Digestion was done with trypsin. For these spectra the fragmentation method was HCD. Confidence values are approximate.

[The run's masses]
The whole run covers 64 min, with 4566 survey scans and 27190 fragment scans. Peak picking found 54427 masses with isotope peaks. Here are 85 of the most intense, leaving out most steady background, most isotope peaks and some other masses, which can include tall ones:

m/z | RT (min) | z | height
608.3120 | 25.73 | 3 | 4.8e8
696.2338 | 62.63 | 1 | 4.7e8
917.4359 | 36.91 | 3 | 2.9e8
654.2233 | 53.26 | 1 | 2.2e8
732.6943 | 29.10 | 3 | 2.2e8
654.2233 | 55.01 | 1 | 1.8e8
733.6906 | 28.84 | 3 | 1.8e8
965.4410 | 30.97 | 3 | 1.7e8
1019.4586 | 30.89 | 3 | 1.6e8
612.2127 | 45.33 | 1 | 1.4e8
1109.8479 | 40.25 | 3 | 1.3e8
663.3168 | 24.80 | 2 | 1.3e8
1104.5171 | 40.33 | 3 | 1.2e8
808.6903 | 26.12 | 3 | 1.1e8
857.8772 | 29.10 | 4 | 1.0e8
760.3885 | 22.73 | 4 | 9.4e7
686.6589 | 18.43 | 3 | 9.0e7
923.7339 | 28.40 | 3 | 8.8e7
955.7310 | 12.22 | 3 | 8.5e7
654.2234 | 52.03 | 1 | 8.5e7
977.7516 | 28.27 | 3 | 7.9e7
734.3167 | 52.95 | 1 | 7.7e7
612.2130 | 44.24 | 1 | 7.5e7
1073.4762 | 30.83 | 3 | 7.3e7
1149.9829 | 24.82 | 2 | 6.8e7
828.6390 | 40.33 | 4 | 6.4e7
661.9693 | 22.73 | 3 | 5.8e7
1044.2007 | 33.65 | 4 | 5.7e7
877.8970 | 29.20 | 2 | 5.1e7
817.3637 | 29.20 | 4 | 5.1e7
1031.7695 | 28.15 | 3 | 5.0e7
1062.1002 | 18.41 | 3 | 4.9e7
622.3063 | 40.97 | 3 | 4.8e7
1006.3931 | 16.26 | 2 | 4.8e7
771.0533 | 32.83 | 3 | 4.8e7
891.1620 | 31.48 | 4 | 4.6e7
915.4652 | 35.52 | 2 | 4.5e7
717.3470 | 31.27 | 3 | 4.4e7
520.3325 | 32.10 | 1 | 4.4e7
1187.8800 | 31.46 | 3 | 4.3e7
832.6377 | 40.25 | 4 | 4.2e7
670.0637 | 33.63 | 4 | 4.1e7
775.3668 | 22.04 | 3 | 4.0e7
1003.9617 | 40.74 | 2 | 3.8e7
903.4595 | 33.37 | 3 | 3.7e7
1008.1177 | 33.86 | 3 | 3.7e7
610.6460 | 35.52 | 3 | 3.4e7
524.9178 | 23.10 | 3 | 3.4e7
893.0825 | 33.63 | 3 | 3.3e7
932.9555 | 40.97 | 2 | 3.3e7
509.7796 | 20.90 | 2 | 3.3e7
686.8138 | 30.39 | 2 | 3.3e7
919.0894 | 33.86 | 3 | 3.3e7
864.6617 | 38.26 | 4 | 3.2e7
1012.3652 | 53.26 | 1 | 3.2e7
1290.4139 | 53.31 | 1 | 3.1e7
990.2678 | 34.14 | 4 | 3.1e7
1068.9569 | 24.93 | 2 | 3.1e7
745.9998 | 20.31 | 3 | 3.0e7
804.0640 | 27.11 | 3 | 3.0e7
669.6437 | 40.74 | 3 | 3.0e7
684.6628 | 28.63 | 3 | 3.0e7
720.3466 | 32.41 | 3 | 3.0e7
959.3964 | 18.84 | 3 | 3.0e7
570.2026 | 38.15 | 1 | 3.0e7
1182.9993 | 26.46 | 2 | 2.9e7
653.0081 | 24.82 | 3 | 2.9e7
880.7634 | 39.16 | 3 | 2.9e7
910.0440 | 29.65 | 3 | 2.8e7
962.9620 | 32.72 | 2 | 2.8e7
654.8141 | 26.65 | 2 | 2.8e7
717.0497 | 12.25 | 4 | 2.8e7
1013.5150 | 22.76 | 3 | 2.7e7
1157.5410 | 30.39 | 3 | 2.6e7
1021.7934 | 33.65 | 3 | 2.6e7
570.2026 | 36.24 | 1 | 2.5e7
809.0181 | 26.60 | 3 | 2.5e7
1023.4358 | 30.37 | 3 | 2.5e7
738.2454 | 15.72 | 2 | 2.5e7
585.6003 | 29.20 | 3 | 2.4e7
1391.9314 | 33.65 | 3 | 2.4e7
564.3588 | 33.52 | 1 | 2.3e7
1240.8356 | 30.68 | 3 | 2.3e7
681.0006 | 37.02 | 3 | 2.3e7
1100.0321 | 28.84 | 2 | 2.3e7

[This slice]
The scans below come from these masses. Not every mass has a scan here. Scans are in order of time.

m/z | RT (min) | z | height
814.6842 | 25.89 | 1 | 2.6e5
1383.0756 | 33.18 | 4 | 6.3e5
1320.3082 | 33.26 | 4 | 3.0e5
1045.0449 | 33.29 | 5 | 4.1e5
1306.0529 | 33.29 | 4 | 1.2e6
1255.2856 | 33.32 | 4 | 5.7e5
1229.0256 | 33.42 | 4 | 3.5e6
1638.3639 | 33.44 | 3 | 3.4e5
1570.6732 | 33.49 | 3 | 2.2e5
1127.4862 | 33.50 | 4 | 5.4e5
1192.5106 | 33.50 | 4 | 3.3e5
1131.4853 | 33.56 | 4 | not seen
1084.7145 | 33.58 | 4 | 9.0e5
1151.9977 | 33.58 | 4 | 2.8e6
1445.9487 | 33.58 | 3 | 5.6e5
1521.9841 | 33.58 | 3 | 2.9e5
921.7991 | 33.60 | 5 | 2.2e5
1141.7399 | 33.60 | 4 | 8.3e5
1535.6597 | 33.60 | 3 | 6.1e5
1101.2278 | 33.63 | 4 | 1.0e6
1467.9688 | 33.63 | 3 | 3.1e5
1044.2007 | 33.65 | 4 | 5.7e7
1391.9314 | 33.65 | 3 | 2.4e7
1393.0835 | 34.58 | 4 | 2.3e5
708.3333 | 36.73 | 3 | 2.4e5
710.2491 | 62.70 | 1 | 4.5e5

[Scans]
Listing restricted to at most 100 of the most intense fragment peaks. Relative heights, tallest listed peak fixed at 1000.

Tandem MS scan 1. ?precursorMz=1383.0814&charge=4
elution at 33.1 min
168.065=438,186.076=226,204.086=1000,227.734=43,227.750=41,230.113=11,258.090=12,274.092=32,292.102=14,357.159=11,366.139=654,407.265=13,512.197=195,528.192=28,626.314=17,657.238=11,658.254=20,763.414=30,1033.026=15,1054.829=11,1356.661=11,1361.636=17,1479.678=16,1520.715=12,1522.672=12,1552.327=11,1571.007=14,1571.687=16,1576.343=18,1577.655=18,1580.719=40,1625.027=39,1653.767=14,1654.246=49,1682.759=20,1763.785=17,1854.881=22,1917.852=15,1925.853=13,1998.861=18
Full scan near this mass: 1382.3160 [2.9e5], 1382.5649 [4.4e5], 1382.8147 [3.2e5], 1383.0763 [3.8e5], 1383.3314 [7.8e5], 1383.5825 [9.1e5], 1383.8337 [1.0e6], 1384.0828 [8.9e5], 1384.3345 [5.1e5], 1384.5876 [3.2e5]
Fragment matches: nothing assigned
Candidates, best first: no confident match

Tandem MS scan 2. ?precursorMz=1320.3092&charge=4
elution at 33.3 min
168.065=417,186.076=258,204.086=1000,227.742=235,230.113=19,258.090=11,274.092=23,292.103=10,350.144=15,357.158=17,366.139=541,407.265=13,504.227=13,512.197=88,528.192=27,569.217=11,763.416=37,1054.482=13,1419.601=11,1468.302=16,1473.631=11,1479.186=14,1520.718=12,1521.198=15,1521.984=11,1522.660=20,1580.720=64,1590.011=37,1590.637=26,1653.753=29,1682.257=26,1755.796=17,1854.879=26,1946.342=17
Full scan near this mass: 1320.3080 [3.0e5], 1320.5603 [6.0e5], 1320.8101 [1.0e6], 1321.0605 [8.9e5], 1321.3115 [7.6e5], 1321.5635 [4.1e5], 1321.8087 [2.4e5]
Fragment matches: nothing assigned
Candidates, best first: no reliable match

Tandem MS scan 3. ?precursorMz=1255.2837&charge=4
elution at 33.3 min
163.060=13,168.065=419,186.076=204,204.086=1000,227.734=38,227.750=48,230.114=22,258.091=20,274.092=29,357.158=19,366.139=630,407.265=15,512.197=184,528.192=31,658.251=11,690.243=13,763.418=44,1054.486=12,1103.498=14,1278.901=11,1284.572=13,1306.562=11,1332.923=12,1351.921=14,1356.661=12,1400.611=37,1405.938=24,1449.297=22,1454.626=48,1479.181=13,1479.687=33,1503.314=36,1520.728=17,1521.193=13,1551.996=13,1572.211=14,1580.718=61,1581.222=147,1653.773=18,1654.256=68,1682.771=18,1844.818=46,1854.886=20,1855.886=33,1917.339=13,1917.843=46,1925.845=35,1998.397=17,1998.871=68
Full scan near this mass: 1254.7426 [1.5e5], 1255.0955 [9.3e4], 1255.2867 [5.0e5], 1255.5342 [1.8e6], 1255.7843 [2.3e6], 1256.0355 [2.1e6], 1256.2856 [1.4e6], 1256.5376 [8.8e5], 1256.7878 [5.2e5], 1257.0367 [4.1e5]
Fragment matches: nothing assigned
Candidates, best first: no reliable match

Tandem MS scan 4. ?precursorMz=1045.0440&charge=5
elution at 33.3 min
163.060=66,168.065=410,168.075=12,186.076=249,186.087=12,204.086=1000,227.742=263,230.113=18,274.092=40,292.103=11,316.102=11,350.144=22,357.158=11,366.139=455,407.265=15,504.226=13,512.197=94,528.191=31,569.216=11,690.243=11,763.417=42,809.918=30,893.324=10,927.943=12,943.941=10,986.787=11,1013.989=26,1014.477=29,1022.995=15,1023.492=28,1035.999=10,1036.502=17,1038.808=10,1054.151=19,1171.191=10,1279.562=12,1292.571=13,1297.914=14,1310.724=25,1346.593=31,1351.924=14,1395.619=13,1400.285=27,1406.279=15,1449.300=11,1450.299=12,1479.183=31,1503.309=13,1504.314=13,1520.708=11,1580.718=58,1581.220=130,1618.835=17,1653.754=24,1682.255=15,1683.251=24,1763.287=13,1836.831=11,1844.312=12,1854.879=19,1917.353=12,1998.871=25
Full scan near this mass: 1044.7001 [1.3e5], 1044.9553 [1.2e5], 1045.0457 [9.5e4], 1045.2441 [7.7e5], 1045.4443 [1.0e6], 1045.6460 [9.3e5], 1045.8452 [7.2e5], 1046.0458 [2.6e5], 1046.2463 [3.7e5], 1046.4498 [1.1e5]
Fragment matches: 407.265: y(3), 763.417: y(6), 1854.879: y(16), 927.943: y(16)++, 1279.562: y(23)++, 230.113: b(2), 168.065: HexNAc-2H2O oxonium, 186.076: HexNAc-H2O oxonium, 204.086: HexNAc oxonium, 274.092: NeuAc-H2O oxonium, 292.103: NeuAc oxonium, 366.139: HexHexNAc oxonium, 512.197: HexHexNAcFuc oxonium, 528.191: Hex2HexNAc oxonium, 1054.151: Y1+++, 1479.183: Y0++, 1580.718: Y1++, 1653.754: Y1+Fuc++, 1682.255: Y2++, 1763.287: Y3++, 1844.312: Y4++, 186.087: int. GQ, 357.158: int. PC[+57.0215]V, 504.226: int. PC[+57.0215]VF, 1581.220: Y1++ iso1
Candidates, best first:
#1 TQLGN[+2262.8143]C[+57.0215]SGIGDPTHYGYSTGQPC[+57.0215]VFIK picked at isotope +1 (90%)

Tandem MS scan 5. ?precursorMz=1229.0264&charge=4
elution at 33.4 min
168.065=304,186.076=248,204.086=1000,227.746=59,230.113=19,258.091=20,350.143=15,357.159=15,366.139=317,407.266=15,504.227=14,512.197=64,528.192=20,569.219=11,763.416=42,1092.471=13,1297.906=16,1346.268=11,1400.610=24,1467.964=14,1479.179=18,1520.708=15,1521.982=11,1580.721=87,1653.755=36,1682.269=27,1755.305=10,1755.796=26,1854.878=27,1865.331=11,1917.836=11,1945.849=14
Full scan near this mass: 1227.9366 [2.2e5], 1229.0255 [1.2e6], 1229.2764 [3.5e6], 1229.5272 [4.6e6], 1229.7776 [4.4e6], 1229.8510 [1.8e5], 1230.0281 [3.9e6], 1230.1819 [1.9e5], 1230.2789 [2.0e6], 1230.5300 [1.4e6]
Fragment matches: nothing assigned
Candidates, best first: unassigned

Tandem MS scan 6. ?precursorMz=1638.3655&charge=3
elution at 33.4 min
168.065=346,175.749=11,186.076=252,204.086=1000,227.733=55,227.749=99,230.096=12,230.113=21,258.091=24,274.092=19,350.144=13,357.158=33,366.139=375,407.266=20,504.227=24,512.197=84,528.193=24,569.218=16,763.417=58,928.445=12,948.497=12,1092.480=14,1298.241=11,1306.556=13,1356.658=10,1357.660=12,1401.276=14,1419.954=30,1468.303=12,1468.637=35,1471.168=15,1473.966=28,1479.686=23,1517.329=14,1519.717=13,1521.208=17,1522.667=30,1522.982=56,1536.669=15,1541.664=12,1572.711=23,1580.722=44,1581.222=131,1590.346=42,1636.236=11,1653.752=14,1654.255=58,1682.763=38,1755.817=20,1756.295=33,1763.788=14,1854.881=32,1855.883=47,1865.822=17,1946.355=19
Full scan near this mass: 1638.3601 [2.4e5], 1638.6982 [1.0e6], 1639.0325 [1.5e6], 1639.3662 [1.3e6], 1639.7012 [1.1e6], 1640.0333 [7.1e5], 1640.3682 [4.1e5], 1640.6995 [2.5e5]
Fragment matches: 407.266: y(3), 763.417: y(6), 948.497: y(8), 1356.658: y(12), 1519.717: y(13), 1854.881: y(16), 230.113: b(2), 168.065: HexNAc-2H2O oxonium, 186.076: HexNAc-H2O oxonium, 204.086: HexNAc oxonium, 366.139: HexHexNAc oxonium, 512.197: HexHexNAcFuc oxonium, 528.193: Hex2HexNAc oxonium, 1580.722: Y1++, 1653.752: Y1+Fuc++, 230.096: int. PC[+57.0215]-CO, 258.091: int. PC[+57.0215], 357.158: int. PC[+57.0215]V, 504.227: int. PC[+57.0215]VF, 1357.660: y(12) iso1, 1581.222: Y1++ iso1, 1855.883: y(16) iso1
Candidates, best first:
#1 TQLGNC[+57.0215]SGIGDPTHYGYSTGQPC[+57.0215]VFIK carrying about 1956 Da of N-glycan of unsettled composition (90%)

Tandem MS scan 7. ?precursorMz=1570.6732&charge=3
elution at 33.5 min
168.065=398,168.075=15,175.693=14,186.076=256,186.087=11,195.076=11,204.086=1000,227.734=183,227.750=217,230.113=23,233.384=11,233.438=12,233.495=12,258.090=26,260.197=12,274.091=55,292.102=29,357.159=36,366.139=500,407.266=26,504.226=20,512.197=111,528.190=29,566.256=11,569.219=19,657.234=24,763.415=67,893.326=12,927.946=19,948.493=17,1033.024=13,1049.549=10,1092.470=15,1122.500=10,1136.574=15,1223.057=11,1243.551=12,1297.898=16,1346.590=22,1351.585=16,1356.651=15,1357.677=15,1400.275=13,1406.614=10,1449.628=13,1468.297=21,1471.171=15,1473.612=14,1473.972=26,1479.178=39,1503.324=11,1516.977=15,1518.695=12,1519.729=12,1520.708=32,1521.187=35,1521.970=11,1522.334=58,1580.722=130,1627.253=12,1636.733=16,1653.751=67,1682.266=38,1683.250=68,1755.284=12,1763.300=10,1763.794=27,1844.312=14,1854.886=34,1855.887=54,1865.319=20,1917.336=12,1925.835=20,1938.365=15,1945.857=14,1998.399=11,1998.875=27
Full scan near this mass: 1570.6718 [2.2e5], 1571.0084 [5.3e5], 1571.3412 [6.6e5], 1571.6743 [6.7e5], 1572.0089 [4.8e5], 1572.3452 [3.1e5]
Fragment matches: 260.197: y(2), 407.266: y(3), 763.415: y(6), 948.493: y(8), 1049.549: y(9), 1136.574: y(10), 1356.651: y(12), 1519.729: y(13), 1854.886: y(16), 927.946: y(16)++, 230.113: b(2), 168.065: HexNAc-2H2O oxonium, 186.076: HexNAc-H2O oxonium, 204.086: HexNAc oxonium, 366.139: HexHexNAc oxonium, 512.197: HexHexNAcFuc oxonium, 528.190: Hex2HexNAc oxonium, 1479.178: Y0++, 1580.722: Y1++, 1653.751: Y1+Fuc++, 1682.266: Y2++, 1755.284: Y2+Fuc++, 1763.300: Y3++, 1844.312: Y4++, 186.087: int. GQ, 258.090: int. PC[+57.0215], 357.159: int. PC[+57.0215]V, 504.226: int. PC[+57.0215]VF, 1763.794: Y3++ iso1, 1855.887: y(16) iso1
Candidates, best first:
#1 TQLGNC[+57.0215]SGIGDPTHYGYSTGQPC[+57.0215]VFIK plus an N-glycan near 1753 Da; its composition is open (90%)

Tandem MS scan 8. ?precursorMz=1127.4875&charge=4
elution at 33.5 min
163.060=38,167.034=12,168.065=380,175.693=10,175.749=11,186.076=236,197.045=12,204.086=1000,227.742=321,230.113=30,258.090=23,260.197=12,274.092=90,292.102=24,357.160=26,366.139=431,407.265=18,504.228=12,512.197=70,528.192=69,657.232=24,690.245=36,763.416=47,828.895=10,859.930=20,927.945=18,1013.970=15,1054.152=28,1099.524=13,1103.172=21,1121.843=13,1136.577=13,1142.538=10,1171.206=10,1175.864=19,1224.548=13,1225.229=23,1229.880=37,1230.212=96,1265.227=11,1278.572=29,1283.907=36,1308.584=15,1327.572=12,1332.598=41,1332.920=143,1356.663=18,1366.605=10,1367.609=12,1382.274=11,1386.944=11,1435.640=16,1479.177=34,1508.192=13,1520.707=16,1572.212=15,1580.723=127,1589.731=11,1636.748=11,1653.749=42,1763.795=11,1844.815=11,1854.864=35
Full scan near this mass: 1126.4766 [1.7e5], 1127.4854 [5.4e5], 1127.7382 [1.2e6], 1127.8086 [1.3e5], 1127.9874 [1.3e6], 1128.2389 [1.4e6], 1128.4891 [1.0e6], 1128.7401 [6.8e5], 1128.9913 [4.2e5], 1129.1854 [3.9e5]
Fragment matches: 260.197: y(2), 407.265: y(3), 763.416: y(6), 1136.577: y(10), 1356.663: y(12), 828.895: y(14)++, 927.945: y(16)++, 1013.970: y(18)++, 1142.538: y(21)++, 230.113: b(2), 168.065: HexNAc-2H2O oxonium, 186.076: HexNAc-H2O oxonium, 204.086: HexNAc oxonium, 366.139: HexHexNAc oxonium, 512.197: HexHexNAcFuc oxonium, 528.192: Hex2HexNAc oxonium, 1054.152: Y1+++, 1121.843: Y2+++, 1175.864: Y3+++, 1229.880: Y4+++, 1479.177: Y0++, 1580.723: Y1++, 1653.749: Y1+Fuc++, 258.090: int. PC[+57.0215], 357.160: int. PC[+57.0215]V, 504.228: int. PC[+57.0215]VF, 1230.212: Y4+++ iso1
Candidates, best first:
#1 TQLGNC[+57.0215]SGIGDPTHYGYSTGQPC[+57.0215]VFIK with an N-glycan of about 1550 Da, composition not settled (90%)

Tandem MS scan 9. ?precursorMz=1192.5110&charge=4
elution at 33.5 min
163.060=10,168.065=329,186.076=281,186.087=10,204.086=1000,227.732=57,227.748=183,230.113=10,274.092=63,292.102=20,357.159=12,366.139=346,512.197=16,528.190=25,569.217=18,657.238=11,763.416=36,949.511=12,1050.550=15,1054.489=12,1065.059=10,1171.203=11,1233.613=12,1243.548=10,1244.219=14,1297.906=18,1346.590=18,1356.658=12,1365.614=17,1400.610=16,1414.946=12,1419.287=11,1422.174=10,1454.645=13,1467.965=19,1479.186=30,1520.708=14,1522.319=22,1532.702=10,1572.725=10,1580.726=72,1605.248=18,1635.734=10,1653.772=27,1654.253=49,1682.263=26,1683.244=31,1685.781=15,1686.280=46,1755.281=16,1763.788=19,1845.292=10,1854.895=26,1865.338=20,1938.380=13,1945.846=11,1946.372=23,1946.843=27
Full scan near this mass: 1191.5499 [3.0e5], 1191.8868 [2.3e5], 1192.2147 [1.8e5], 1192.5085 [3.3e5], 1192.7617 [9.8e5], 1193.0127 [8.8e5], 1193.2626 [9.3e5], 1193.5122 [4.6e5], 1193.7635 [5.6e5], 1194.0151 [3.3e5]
Fragment matches: nothing assigned
Candidates, best first: no confident match

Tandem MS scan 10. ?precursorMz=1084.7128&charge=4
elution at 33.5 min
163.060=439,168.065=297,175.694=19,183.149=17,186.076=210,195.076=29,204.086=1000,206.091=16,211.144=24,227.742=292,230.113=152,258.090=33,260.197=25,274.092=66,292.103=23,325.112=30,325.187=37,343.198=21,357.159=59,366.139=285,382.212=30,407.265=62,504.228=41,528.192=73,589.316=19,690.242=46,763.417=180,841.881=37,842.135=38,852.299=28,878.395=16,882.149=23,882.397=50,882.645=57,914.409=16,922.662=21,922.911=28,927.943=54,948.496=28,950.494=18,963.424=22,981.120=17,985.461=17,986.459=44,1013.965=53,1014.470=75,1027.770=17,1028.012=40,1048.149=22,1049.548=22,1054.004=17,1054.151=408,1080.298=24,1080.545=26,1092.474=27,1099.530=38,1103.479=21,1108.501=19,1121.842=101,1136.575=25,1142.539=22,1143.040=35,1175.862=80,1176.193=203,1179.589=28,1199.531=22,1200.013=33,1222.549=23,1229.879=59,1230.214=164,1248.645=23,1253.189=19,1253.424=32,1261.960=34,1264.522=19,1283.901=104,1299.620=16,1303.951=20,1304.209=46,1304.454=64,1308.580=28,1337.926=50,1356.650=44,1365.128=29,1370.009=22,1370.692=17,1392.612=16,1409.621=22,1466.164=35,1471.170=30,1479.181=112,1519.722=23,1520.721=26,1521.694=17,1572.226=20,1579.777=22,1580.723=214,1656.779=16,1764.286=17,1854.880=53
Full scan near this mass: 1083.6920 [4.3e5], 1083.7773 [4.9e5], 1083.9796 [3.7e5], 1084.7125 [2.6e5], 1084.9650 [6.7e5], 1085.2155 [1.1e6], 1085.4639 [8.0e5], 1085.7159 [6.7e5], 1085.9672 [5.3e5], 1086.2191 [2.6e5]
Fragment matches: 260.197: y(2), 407.265: y(3), 763.417: y(6), 382.212: y(6)++, 948.496: y(8), 1049.548: y(9), 1136.575: y(10), 1356.650: y(12), 1519.722: y(13), 1656.779: y(14), 1854.880: y(16), 927.943: y(16)++, 985.461: y(17)++, 1013.965: y(18)++, 1142.539: y(21)++, 1222.549: y(22)++, 230.113: b(2), 343.198: b(3), 1103.479: b(11), 325.187: b(3)-H2O, 914.409: b(9)-NH3, 168.065: HexNAc-2H2O oxonium, 186.076: HexNAc-H2O oxonium, 204.086: HexNAc oxonium, 366.139: HexHexNAc oxonium, 528.192: Hex2HexNAc oxonium, 882.149: Y3++++, 922.662: Y4++++, 986.459: Y0+++, 1054.151: Y1+++, 1121.842: Y2+++, 1175.862: Y3+++, 1229.879: Y4+++, 1283.901: Y5+++, 1479.181: Y0++, 1580.723: Y1++, 258.090: int. PC[+57.0215], 357.159: int. PC[+57.0215]V, 504.228: int. PC[+57.0215]VF, 882.397: Y3++++ iso1, 882.645: Y3++++ iso2, 922.911: Y4++++ iso1, 1014.470: y(18)++ iso1, 1143.040: y(21)++ iso1, 1176.193: Y3+++ iso1, 1230.214: Y4+++ iso1, 1520.721: y(13) iso1
Candidates, best first:
#1 TQLGNC[+57.0215]SGIGDPTHYGYSTGQPC[+57.0215]VFIK carrying about 1378 Da of N-glycan of unsettled composition (90%)

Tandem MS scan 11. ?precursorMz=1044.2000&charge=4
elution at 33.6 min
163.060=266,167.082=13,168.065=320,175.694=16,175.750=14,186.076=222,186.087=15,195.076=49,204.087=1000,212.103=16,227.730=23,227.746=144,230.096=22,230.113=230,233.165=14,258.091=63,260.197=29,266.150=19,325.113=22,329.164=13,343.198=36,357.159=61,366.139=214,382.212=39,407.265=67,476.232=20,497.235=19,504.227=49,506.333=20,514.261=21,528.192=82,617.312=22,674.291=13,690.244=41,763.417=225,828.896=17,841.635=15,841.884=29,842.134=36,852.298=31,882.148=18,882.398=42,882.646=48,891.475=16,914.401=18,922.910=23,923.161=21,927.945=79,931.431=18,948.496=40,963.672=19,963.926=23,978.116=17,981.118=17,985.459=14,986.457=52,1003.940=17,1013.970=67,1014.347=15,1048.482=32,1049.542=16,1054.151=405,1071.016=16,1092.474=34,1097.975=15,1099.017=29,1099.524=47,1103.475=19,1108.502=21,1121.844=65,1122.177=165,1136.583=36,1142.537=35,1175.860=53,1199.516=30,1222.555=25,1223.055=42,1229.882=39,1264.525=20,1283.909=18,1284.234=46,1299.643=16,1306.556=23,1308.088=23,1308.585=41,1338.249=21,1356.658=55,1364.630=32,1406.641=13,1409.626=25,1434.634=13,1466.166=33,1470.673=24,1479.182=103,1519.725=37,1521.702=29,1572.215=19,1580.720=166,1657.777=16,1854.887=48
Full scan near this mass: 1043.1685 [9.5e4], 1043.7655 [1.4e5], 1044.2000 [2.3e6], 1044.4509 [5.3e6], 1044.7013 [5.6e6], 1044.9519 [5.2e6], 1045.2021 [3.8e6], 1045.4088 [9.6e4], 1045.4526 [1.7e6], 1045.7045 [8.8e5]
Fragment matches: 260.197: y(2), 407.265: y(3), 506.333: y(4), 763.417: y(6), 382.212: y(6)++, 891.475: y(7), 948.496: y(8), 1049.542: y(9), 1136.583: y(10), 1299.643: y(11), 1356.658: y(12), 1519.725: y(13), 828.896: y(14)++, 1854.887: y(16), 927.945: y(16)++, 985.459: y(17)++, 1013.970: y(18)++, 1099.017: y(20)++, 1142.537: y(21)++, 1222.555: y(22)++, 1308.088: y(24)++, 1364.630: y(25)++, 230.113: b(2), 343.198: b(3), 514.261: b(5), 674.291: b(6), 931.431: b(9), 1103.475: b(11), 1097.975: b(21)++, 212.103: b(2)-H2O, 497.235: b(5)-NH3, 914.401: b(9)-NH3, 168.065: HexNAc-2H2O oxonium, 186.076: HexNAc-H2O oxonium, 204.087: HexNAc oxonium, 366.139: HexHexNAc oxonium, 528.192: Hex2HexNAc oxonium, 841.635: Y2++++, 882.148: Y3++++, 986.457: Y0+++, 1054.151: Y1+++, 1121.844: Y2+++, 1175.860: Y3+++, 1229.882: Y4+++, 1479.182: Y0++, 1580.720: Y1++, 186.087: int. GQ, 230.096: int. PC[+57.0215]-CO, 258.091: int. PC[+57.0215], 357.159: int. PC[+57.0215]V, 504.227: int. PC[+57.0215]VF, 617.312: int. PC[+57.0215]VFI, 841.884: Y2++++ iso1, 842.134: Y2++++ iso2, 882.398: Y3++++ iso1, 882.646: Y3++++ iso2, 1099.524: y(20)++ iso1, 1122.177: Y2+++ iso1, 1223.055: y(22)++ iso1, 1308.585: y(24)++ iso1
Candidates, best first:
#1 TQLGN[+1216.4229]C[+57.0215]SGIGDPTHYGYSTGQPC[+57.0215]VFIK (90%)

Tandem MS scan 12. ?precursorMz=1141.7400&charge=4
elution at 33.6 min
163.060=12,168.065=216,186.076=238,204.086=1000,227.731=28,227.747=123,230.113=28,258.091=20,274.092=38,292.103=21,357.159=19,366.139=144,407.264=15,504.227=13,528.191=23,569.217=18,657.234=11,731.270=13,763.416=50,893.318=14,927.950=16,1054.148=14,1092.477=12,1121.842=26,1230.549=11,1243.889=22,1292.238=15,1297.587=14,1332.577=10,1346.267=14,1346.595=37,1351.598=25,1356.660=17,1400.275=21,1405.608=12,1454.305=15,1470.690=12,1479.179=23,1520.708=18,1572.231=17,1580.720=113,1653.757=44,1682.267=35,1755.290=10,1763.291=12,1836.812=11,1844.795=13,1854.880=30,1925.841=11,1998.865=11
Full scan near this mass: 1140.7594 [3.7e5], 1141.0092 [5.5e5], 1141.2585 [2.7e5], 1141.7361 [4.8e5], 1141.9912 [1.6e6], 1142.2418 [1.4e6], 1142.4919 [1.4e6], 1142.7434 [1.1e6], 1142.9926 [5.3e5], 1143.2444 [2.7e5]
Fragment matches: nothing assigned
Candidates, best first: not identified

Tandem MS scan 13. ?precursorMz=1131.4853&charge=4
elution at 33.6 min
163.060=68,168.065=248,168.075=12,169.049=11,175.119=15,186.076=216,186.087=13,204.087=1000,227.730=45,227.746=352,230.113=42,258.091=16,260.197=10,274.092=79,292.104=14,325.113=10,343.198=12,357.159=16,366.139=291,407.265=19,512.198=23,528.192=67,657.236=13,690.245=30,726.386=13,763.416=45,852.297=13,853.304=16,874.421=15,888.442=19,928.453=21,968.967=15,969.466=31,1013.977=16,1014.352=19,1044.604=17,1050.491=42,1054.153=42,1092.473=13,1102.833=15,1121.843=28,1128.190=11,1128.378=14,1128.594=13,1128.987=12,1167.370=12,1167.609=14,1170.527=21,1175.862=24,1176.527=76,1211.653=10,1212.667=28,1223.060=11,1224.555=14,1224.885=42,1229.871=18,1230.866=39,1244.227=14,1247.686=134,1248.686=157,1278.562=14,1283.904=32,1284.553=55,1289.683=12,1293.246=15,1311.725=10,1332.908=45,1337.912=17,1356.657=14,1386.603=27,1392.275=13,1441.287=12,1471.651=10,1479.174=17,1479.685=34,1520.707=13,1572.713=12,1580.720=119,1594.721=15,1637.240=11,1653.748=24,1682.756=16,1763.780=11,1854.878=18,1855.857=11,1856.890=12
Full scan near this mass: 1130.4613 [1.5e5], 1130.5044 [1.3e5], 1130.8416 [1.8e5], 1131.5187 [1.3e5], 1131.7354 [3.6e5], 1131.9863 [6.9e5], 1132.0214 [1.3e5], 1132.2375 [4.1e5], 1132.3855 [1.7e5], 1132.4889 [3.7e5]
Fragment matches: 260.197: y(2), 407.265: y(3), 763.416: y(6), 1356.657: y(12), 1854.878: y(16), 1013.977: y(18)++, 230.113: b(2), 343.198: b(3), 1284.553: b(13)-NH3, 168.065: HexNAc-2H2O oxonium, 186.076: HexNAc-H2O oxonium, 204.087: HexNAc oxonium, 366.139: HexHexNAc oxonium, 512.198: HexHexNAcFuc oxonium, 528.192: Hex2HexNAc oxonium, 1054.153: Y1+++, 1102.833: Y1+Fuc+++, 1121.843: Y2+++, 1170.527: Y2+Fuc+++, 1175.862: Y3+++, 1229.871: Y4+++, 1283.904: Y5+++, 1479.174: Y0++, 1580.720: Y1++, 1653.748: Y1+Fuc++, 186.087: int. GQ, 258.091: int. PC[+57.0215], 357.159: int. PC[+57.0215]V, 1479.685: Y0++ iso1
Candidates, best first:
#1 TQLGNC[+57.0215]SGIGDPTHYGYSTGQPC[+57.0215]VFIK, glycosylated (about 1566 Da of glycan, composition uncertain) (90%)

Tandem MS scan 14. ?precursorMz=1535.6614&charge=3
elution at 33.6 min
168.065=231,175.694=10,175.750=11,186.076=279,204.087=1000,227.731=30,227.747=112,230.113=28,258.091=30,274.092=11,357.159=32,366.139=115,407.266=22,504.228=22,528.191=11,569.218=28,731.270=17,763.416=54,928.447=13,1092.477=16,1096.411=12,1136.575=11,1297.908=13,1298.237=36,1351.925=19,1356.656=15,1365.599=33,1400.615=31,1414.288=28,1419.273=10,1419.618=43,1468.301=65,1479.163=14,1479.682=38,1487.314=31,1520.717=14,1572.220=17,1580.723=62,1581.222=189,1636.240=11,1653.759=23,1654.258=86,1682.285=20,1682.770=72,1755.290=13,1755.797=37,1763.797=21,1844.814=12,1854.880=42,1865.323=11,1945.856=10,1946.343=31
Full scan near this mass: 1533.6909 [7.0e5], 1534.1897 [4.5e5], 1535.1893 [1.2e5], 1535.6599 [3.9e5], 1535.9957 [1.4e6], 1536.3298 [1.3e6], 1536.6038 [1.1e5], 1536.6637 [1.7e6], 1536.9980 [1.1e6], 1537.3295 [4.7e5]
Fragment matches: 407.266: y(3), 763.416: y(6), 1136.575: y(10), 1356.656: y(12), 1854.880: y(16), 230.113: b(2), 168.065: HexNAc-2H2O oxonium, 186.076: HexNAc-H2O oxonium, 204.087: HexNAc oxonium, 366.139: HexHexNAc oxonium, 528.191: Hex2HexNAc oxonium, 1580.723: Y1++, 1653.759: Y1+Fuc++, 1755.290: Y2+Fuc++, 258.091: int. PC[+57.0215], 357.159: int. PC[+57.0215]V, 504.228: int. PC[+57.0215]VF, 1581.222: Y1++ iso1, 1654.258: Y1+Fuc++ iso1, 1755.797: Y2+Fuc++ iso1
Candidates, best first:
#1 TQLGN[+1647.6132]C[+57.0215]SGIGDPTHYGYSTGQPC[+57.0215]VFIK (90%)

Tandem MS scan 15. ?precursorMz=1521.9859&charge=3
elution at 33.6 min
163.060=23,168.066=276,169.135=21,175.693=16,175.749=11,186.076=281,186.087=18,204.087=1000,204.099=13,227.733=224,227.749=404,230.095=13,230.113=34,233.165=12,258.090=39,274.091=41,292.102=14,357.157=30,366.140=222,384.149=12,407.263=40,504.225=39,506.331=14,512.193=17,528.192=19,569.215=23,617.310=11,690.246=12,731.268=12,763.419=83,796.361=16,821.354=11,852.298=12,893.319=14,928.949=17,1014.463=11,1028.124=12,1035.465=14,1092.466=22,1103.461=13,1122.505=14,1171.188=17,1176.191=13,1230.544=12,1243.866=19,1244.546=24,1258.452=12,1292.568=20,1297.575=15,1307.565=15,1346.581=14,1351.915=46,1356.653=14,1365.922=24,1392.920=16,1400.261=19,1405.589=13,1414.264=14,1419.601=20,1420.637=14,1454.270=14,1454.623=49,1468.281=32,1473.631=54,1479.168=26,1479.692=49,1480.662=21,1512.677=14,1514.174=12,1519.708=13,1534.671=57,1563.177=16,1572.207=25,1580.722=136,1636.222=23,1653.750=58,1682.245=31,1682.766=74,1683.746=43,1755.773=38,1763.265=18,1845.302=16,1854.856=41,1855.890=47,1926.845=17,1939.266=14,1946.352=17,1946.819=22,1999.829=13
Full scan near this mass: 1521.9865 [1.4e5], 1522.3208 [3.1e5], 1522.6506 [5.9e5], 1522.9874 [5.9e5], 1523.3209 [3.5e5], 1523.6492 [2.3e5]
Fragment matches: 407.263: y(3), 506.331: y(4), 763.419: y(6), 1356.653: y(12), 1519.708: y(13), 1854.856: y(16), 230.113: b(2), 1103.461: b(11), 1420.637: b(14)-H2O, 821.354: b(16)-NH3++, 168.066: HexNAc-2H2O oxonium, 186.076: HexNAc-H2O oxonium, 204.087: HexNAc oxonium, 366.140: HexHexNAc oxonium, 512.193: HexHexNAcFuc oxonium, 528.192: Hex2HexNAc oxonium, 1479.168: Y0++, 1580.722: Y1++, 1653.750: Y1+Fuc++, 1682.245: Y2++, 1763.265: Y3++, 186.087: int. GQ, 230.095: int. PC[+57.0215]-CO, 258.090: int. PC[+57.0215], 357.157: int. PC[+57.0215]V, 504.225: int. PC[+57.0215]VF, 617.310: int. PC[+57.0215]VFI
Candidates, best first:
#1 TQLGNC[+57.0215]SGIGDPTHYGYSTGQPC[+57.0215]VFIK with an N-glycan of about 1607 Da, composition not settled (90%)

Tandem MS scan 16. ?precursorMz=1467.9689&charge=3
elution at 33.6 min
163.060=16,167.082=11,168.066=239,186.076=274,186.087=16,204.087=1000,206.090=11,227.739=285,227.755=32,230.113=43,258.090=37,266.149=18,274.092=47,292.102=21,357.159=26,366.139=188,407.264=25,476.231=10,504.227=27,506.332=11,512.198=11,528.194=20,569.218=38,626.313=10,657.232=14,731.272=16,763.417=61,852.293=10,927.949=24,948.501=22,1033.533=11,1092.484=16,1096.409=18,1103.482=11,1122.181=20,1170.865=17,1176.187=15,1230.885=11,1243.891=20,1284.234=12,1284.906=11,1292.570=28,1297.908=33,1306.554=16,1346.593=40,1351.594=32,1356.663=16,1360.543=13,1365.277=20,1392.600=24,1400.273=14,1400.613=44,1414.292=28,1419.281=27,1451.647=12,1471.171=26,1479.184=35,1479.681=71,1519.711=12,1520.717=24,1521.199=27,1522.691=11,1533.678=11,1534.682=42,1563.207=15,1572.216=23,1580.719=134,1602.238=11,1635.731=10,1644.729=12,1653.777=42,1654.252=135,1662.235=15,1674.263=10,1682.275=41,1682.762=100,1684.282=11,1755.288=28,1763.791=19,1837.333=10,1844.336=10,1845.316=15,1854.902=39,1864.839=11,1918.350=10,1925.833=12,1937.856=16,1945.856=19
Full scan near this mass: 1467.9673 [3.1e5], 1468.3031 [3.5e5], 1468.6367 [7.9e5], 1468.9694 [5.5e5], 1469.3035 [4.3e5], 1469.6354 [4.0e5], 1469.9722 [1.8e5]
Fragment matches: 407.264: y(3), 506.332: y(4), 763.417: y(6), 948.501: y(8), 1356.663: y(12), 1519.711: y(13), 1854.902: y(16), 927.949: y(16)++, 230.113: b(2), 1103.482: b(11), 168.066: HexNAc-2H2O oxonium, 186.076: HexNAc-H2O oxonium, 204.087: HexNAc oxonium, 366.139: HexHexNAc oxonium, 512.198: HexHexNAcFuc oxonium, 528.194: Hex2HexNAc oxonium, 1479.184: Y0++, 1580.719: Y1++, 1653.777: Y1+Fuc++, 1682.275: Y2++, 1755.288: Y2+Fuc++, 1844.336: Y4++, 186.087: int. GQ, 258.090: int. PC[+57.0215], 357.159: int. PC[+57.0215]V, 504.227: int. PC[+57.0215]VF, 1479.681: Y0++ iso1
Candidates, best first:
#1 TQLGNC[+57.0215]SGIGDPTHYGYSTGQPC[+57.0215]VFIK plus an N-glycan near 1445 Da; its composition is open (90%)

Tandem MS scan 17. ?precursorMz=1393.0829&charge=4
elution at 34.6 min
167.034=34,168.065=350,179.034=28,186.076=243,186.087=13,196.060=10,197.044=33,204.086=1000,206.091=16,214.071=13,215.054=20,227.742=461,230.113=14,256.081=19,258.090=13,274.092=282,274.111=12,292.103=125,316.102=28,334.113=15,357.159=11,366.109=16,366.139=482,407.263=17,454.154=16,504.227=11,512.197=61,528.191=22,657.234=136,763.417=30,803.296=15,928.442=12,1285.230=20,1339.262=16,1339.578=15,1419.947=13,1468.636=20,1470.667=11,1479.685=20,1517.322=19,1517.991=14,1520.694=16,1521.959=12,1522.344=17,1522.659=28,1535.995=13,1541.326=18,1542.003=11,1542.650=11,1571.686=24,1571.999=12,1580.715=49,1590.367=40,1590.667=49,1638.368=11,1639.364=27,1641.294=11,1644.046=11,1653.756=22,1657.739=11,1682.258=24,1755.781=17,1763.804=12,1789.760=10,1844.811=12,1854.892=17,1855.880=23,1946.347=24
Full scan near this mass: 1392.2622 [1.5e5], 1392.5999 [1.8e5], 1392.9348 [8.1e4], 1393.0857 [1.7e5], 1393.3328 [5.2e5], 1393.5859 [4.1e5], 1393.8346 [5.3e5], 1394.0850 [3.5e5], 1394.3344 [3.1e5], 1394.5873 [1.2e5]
Fragment matches: nothing assigned
Candidates, best first: no reliable match

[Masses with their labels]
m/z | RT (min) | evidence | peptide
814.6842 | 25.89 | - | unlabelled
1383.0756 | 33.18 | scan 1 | unlabelled
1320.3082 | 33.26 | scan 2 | unlabelled
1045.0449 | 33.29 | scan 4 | TQLGN[+2262.8143]C[+57.0215]SGIGDPTHYGYSTGQPC[+57.0215]VFIK picked at isotope +1
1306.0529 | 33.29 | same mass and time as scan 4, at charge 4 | TQLGN[+2262.8143]C[+57.0215]SGIGDPTHYGYSTGQPC[+57.0215]VFIK picked at isotope +1
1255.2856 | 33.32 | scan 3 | unlabelled
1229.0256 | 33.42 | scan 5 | unlabelled
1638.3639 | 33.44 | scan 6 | TQLGNC[+57.0215]SGIGDPTHYGYSTGQPC[+57.0215]VFIK with an N-glycan of about 1956 Da, composition not settled
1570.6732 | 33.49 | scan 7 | TQLGNC[+57.0215]SGIGDPTHYGYSTGQPC[+57.0215]VFIK with an N-glycan of about 1753 Da, composition not settled
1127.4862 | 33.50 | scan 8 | TQLGNC[+57.0215]SGIGDPTHYGYSTGQPC[+57.0215]VFIK with an N-glycan of about 1550 Da, composition not settled
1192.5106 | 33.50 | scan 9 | unlabelled
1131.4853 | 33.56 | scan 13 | TQLGNC[+57.0215]SGIGDPTHYGYSTGQPC[+57.0215]VFIK plus an N-glycan near 1566 Da; its composition is open
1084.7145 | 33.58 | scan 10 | TQLGNC[+57.0215]SGIGDPTHYGYSTGQPC[+57.0215]VFIK carrying about 1378 Da of N-glycan of unsettled composition
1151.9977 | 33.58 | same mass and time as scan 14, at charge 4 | TQLGN[+1647.6132]C[+57.0215]SGIGDPTHYGYSTGQPC[+57.0215]VFIK
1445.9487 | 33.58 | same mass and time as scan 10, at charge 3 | TQLGNC[+57.0215]SGIGDPTHYGYSTGQPC[+57.0215]VFIK carrying about 1378 Da of N-glycan of unsettled composition
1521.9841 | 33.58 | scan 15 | TQLGNC[+57.0215]SGIGDPTHYGYSTGQPC[+57.0215]VFIK with an N-glycan of about 1607 Da, composition not settled
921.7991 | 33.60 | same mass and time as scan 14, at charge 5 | TQLGN[+1647.6132]C[+57.0215]SGIGDPTHYGYSTGQPC[+57.0215]VFIK
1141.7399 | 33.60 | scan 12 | unlabelled
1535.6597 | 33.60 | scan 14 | TQLGN[+1647.6132]C[+57.0215]SGIGDPTHYGYSTGQPC[+57.0215]VFIK
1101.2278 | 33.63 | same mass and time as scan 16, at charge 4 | TQLGNC[+57.0215]SGIGDPTHYGYSTGQPC[+57.0215]VFIK, glycosylated (about 1445 Da of glycan, composition uncertain)
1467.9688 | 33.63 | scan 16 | TQLGNC[+57.0215]SGIGDPTHYGYSTGQPC[+57.0215]VFIK, glycosylated (about 1445 Da of glycan, composition uncertain)
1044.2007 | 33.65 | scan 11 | TQLGN[+1216.4229]C[+57.0215]SGIGDPTHYGYSTGQPC[+57.0215]VFIK
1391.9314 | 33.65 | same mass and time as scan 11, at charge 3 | TQLGN[+1216.4229]C[+57.0215]SGIGDPTHYGYSTGQPC[+57.0215]VFIK
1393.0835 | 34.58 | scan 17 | unlabelled
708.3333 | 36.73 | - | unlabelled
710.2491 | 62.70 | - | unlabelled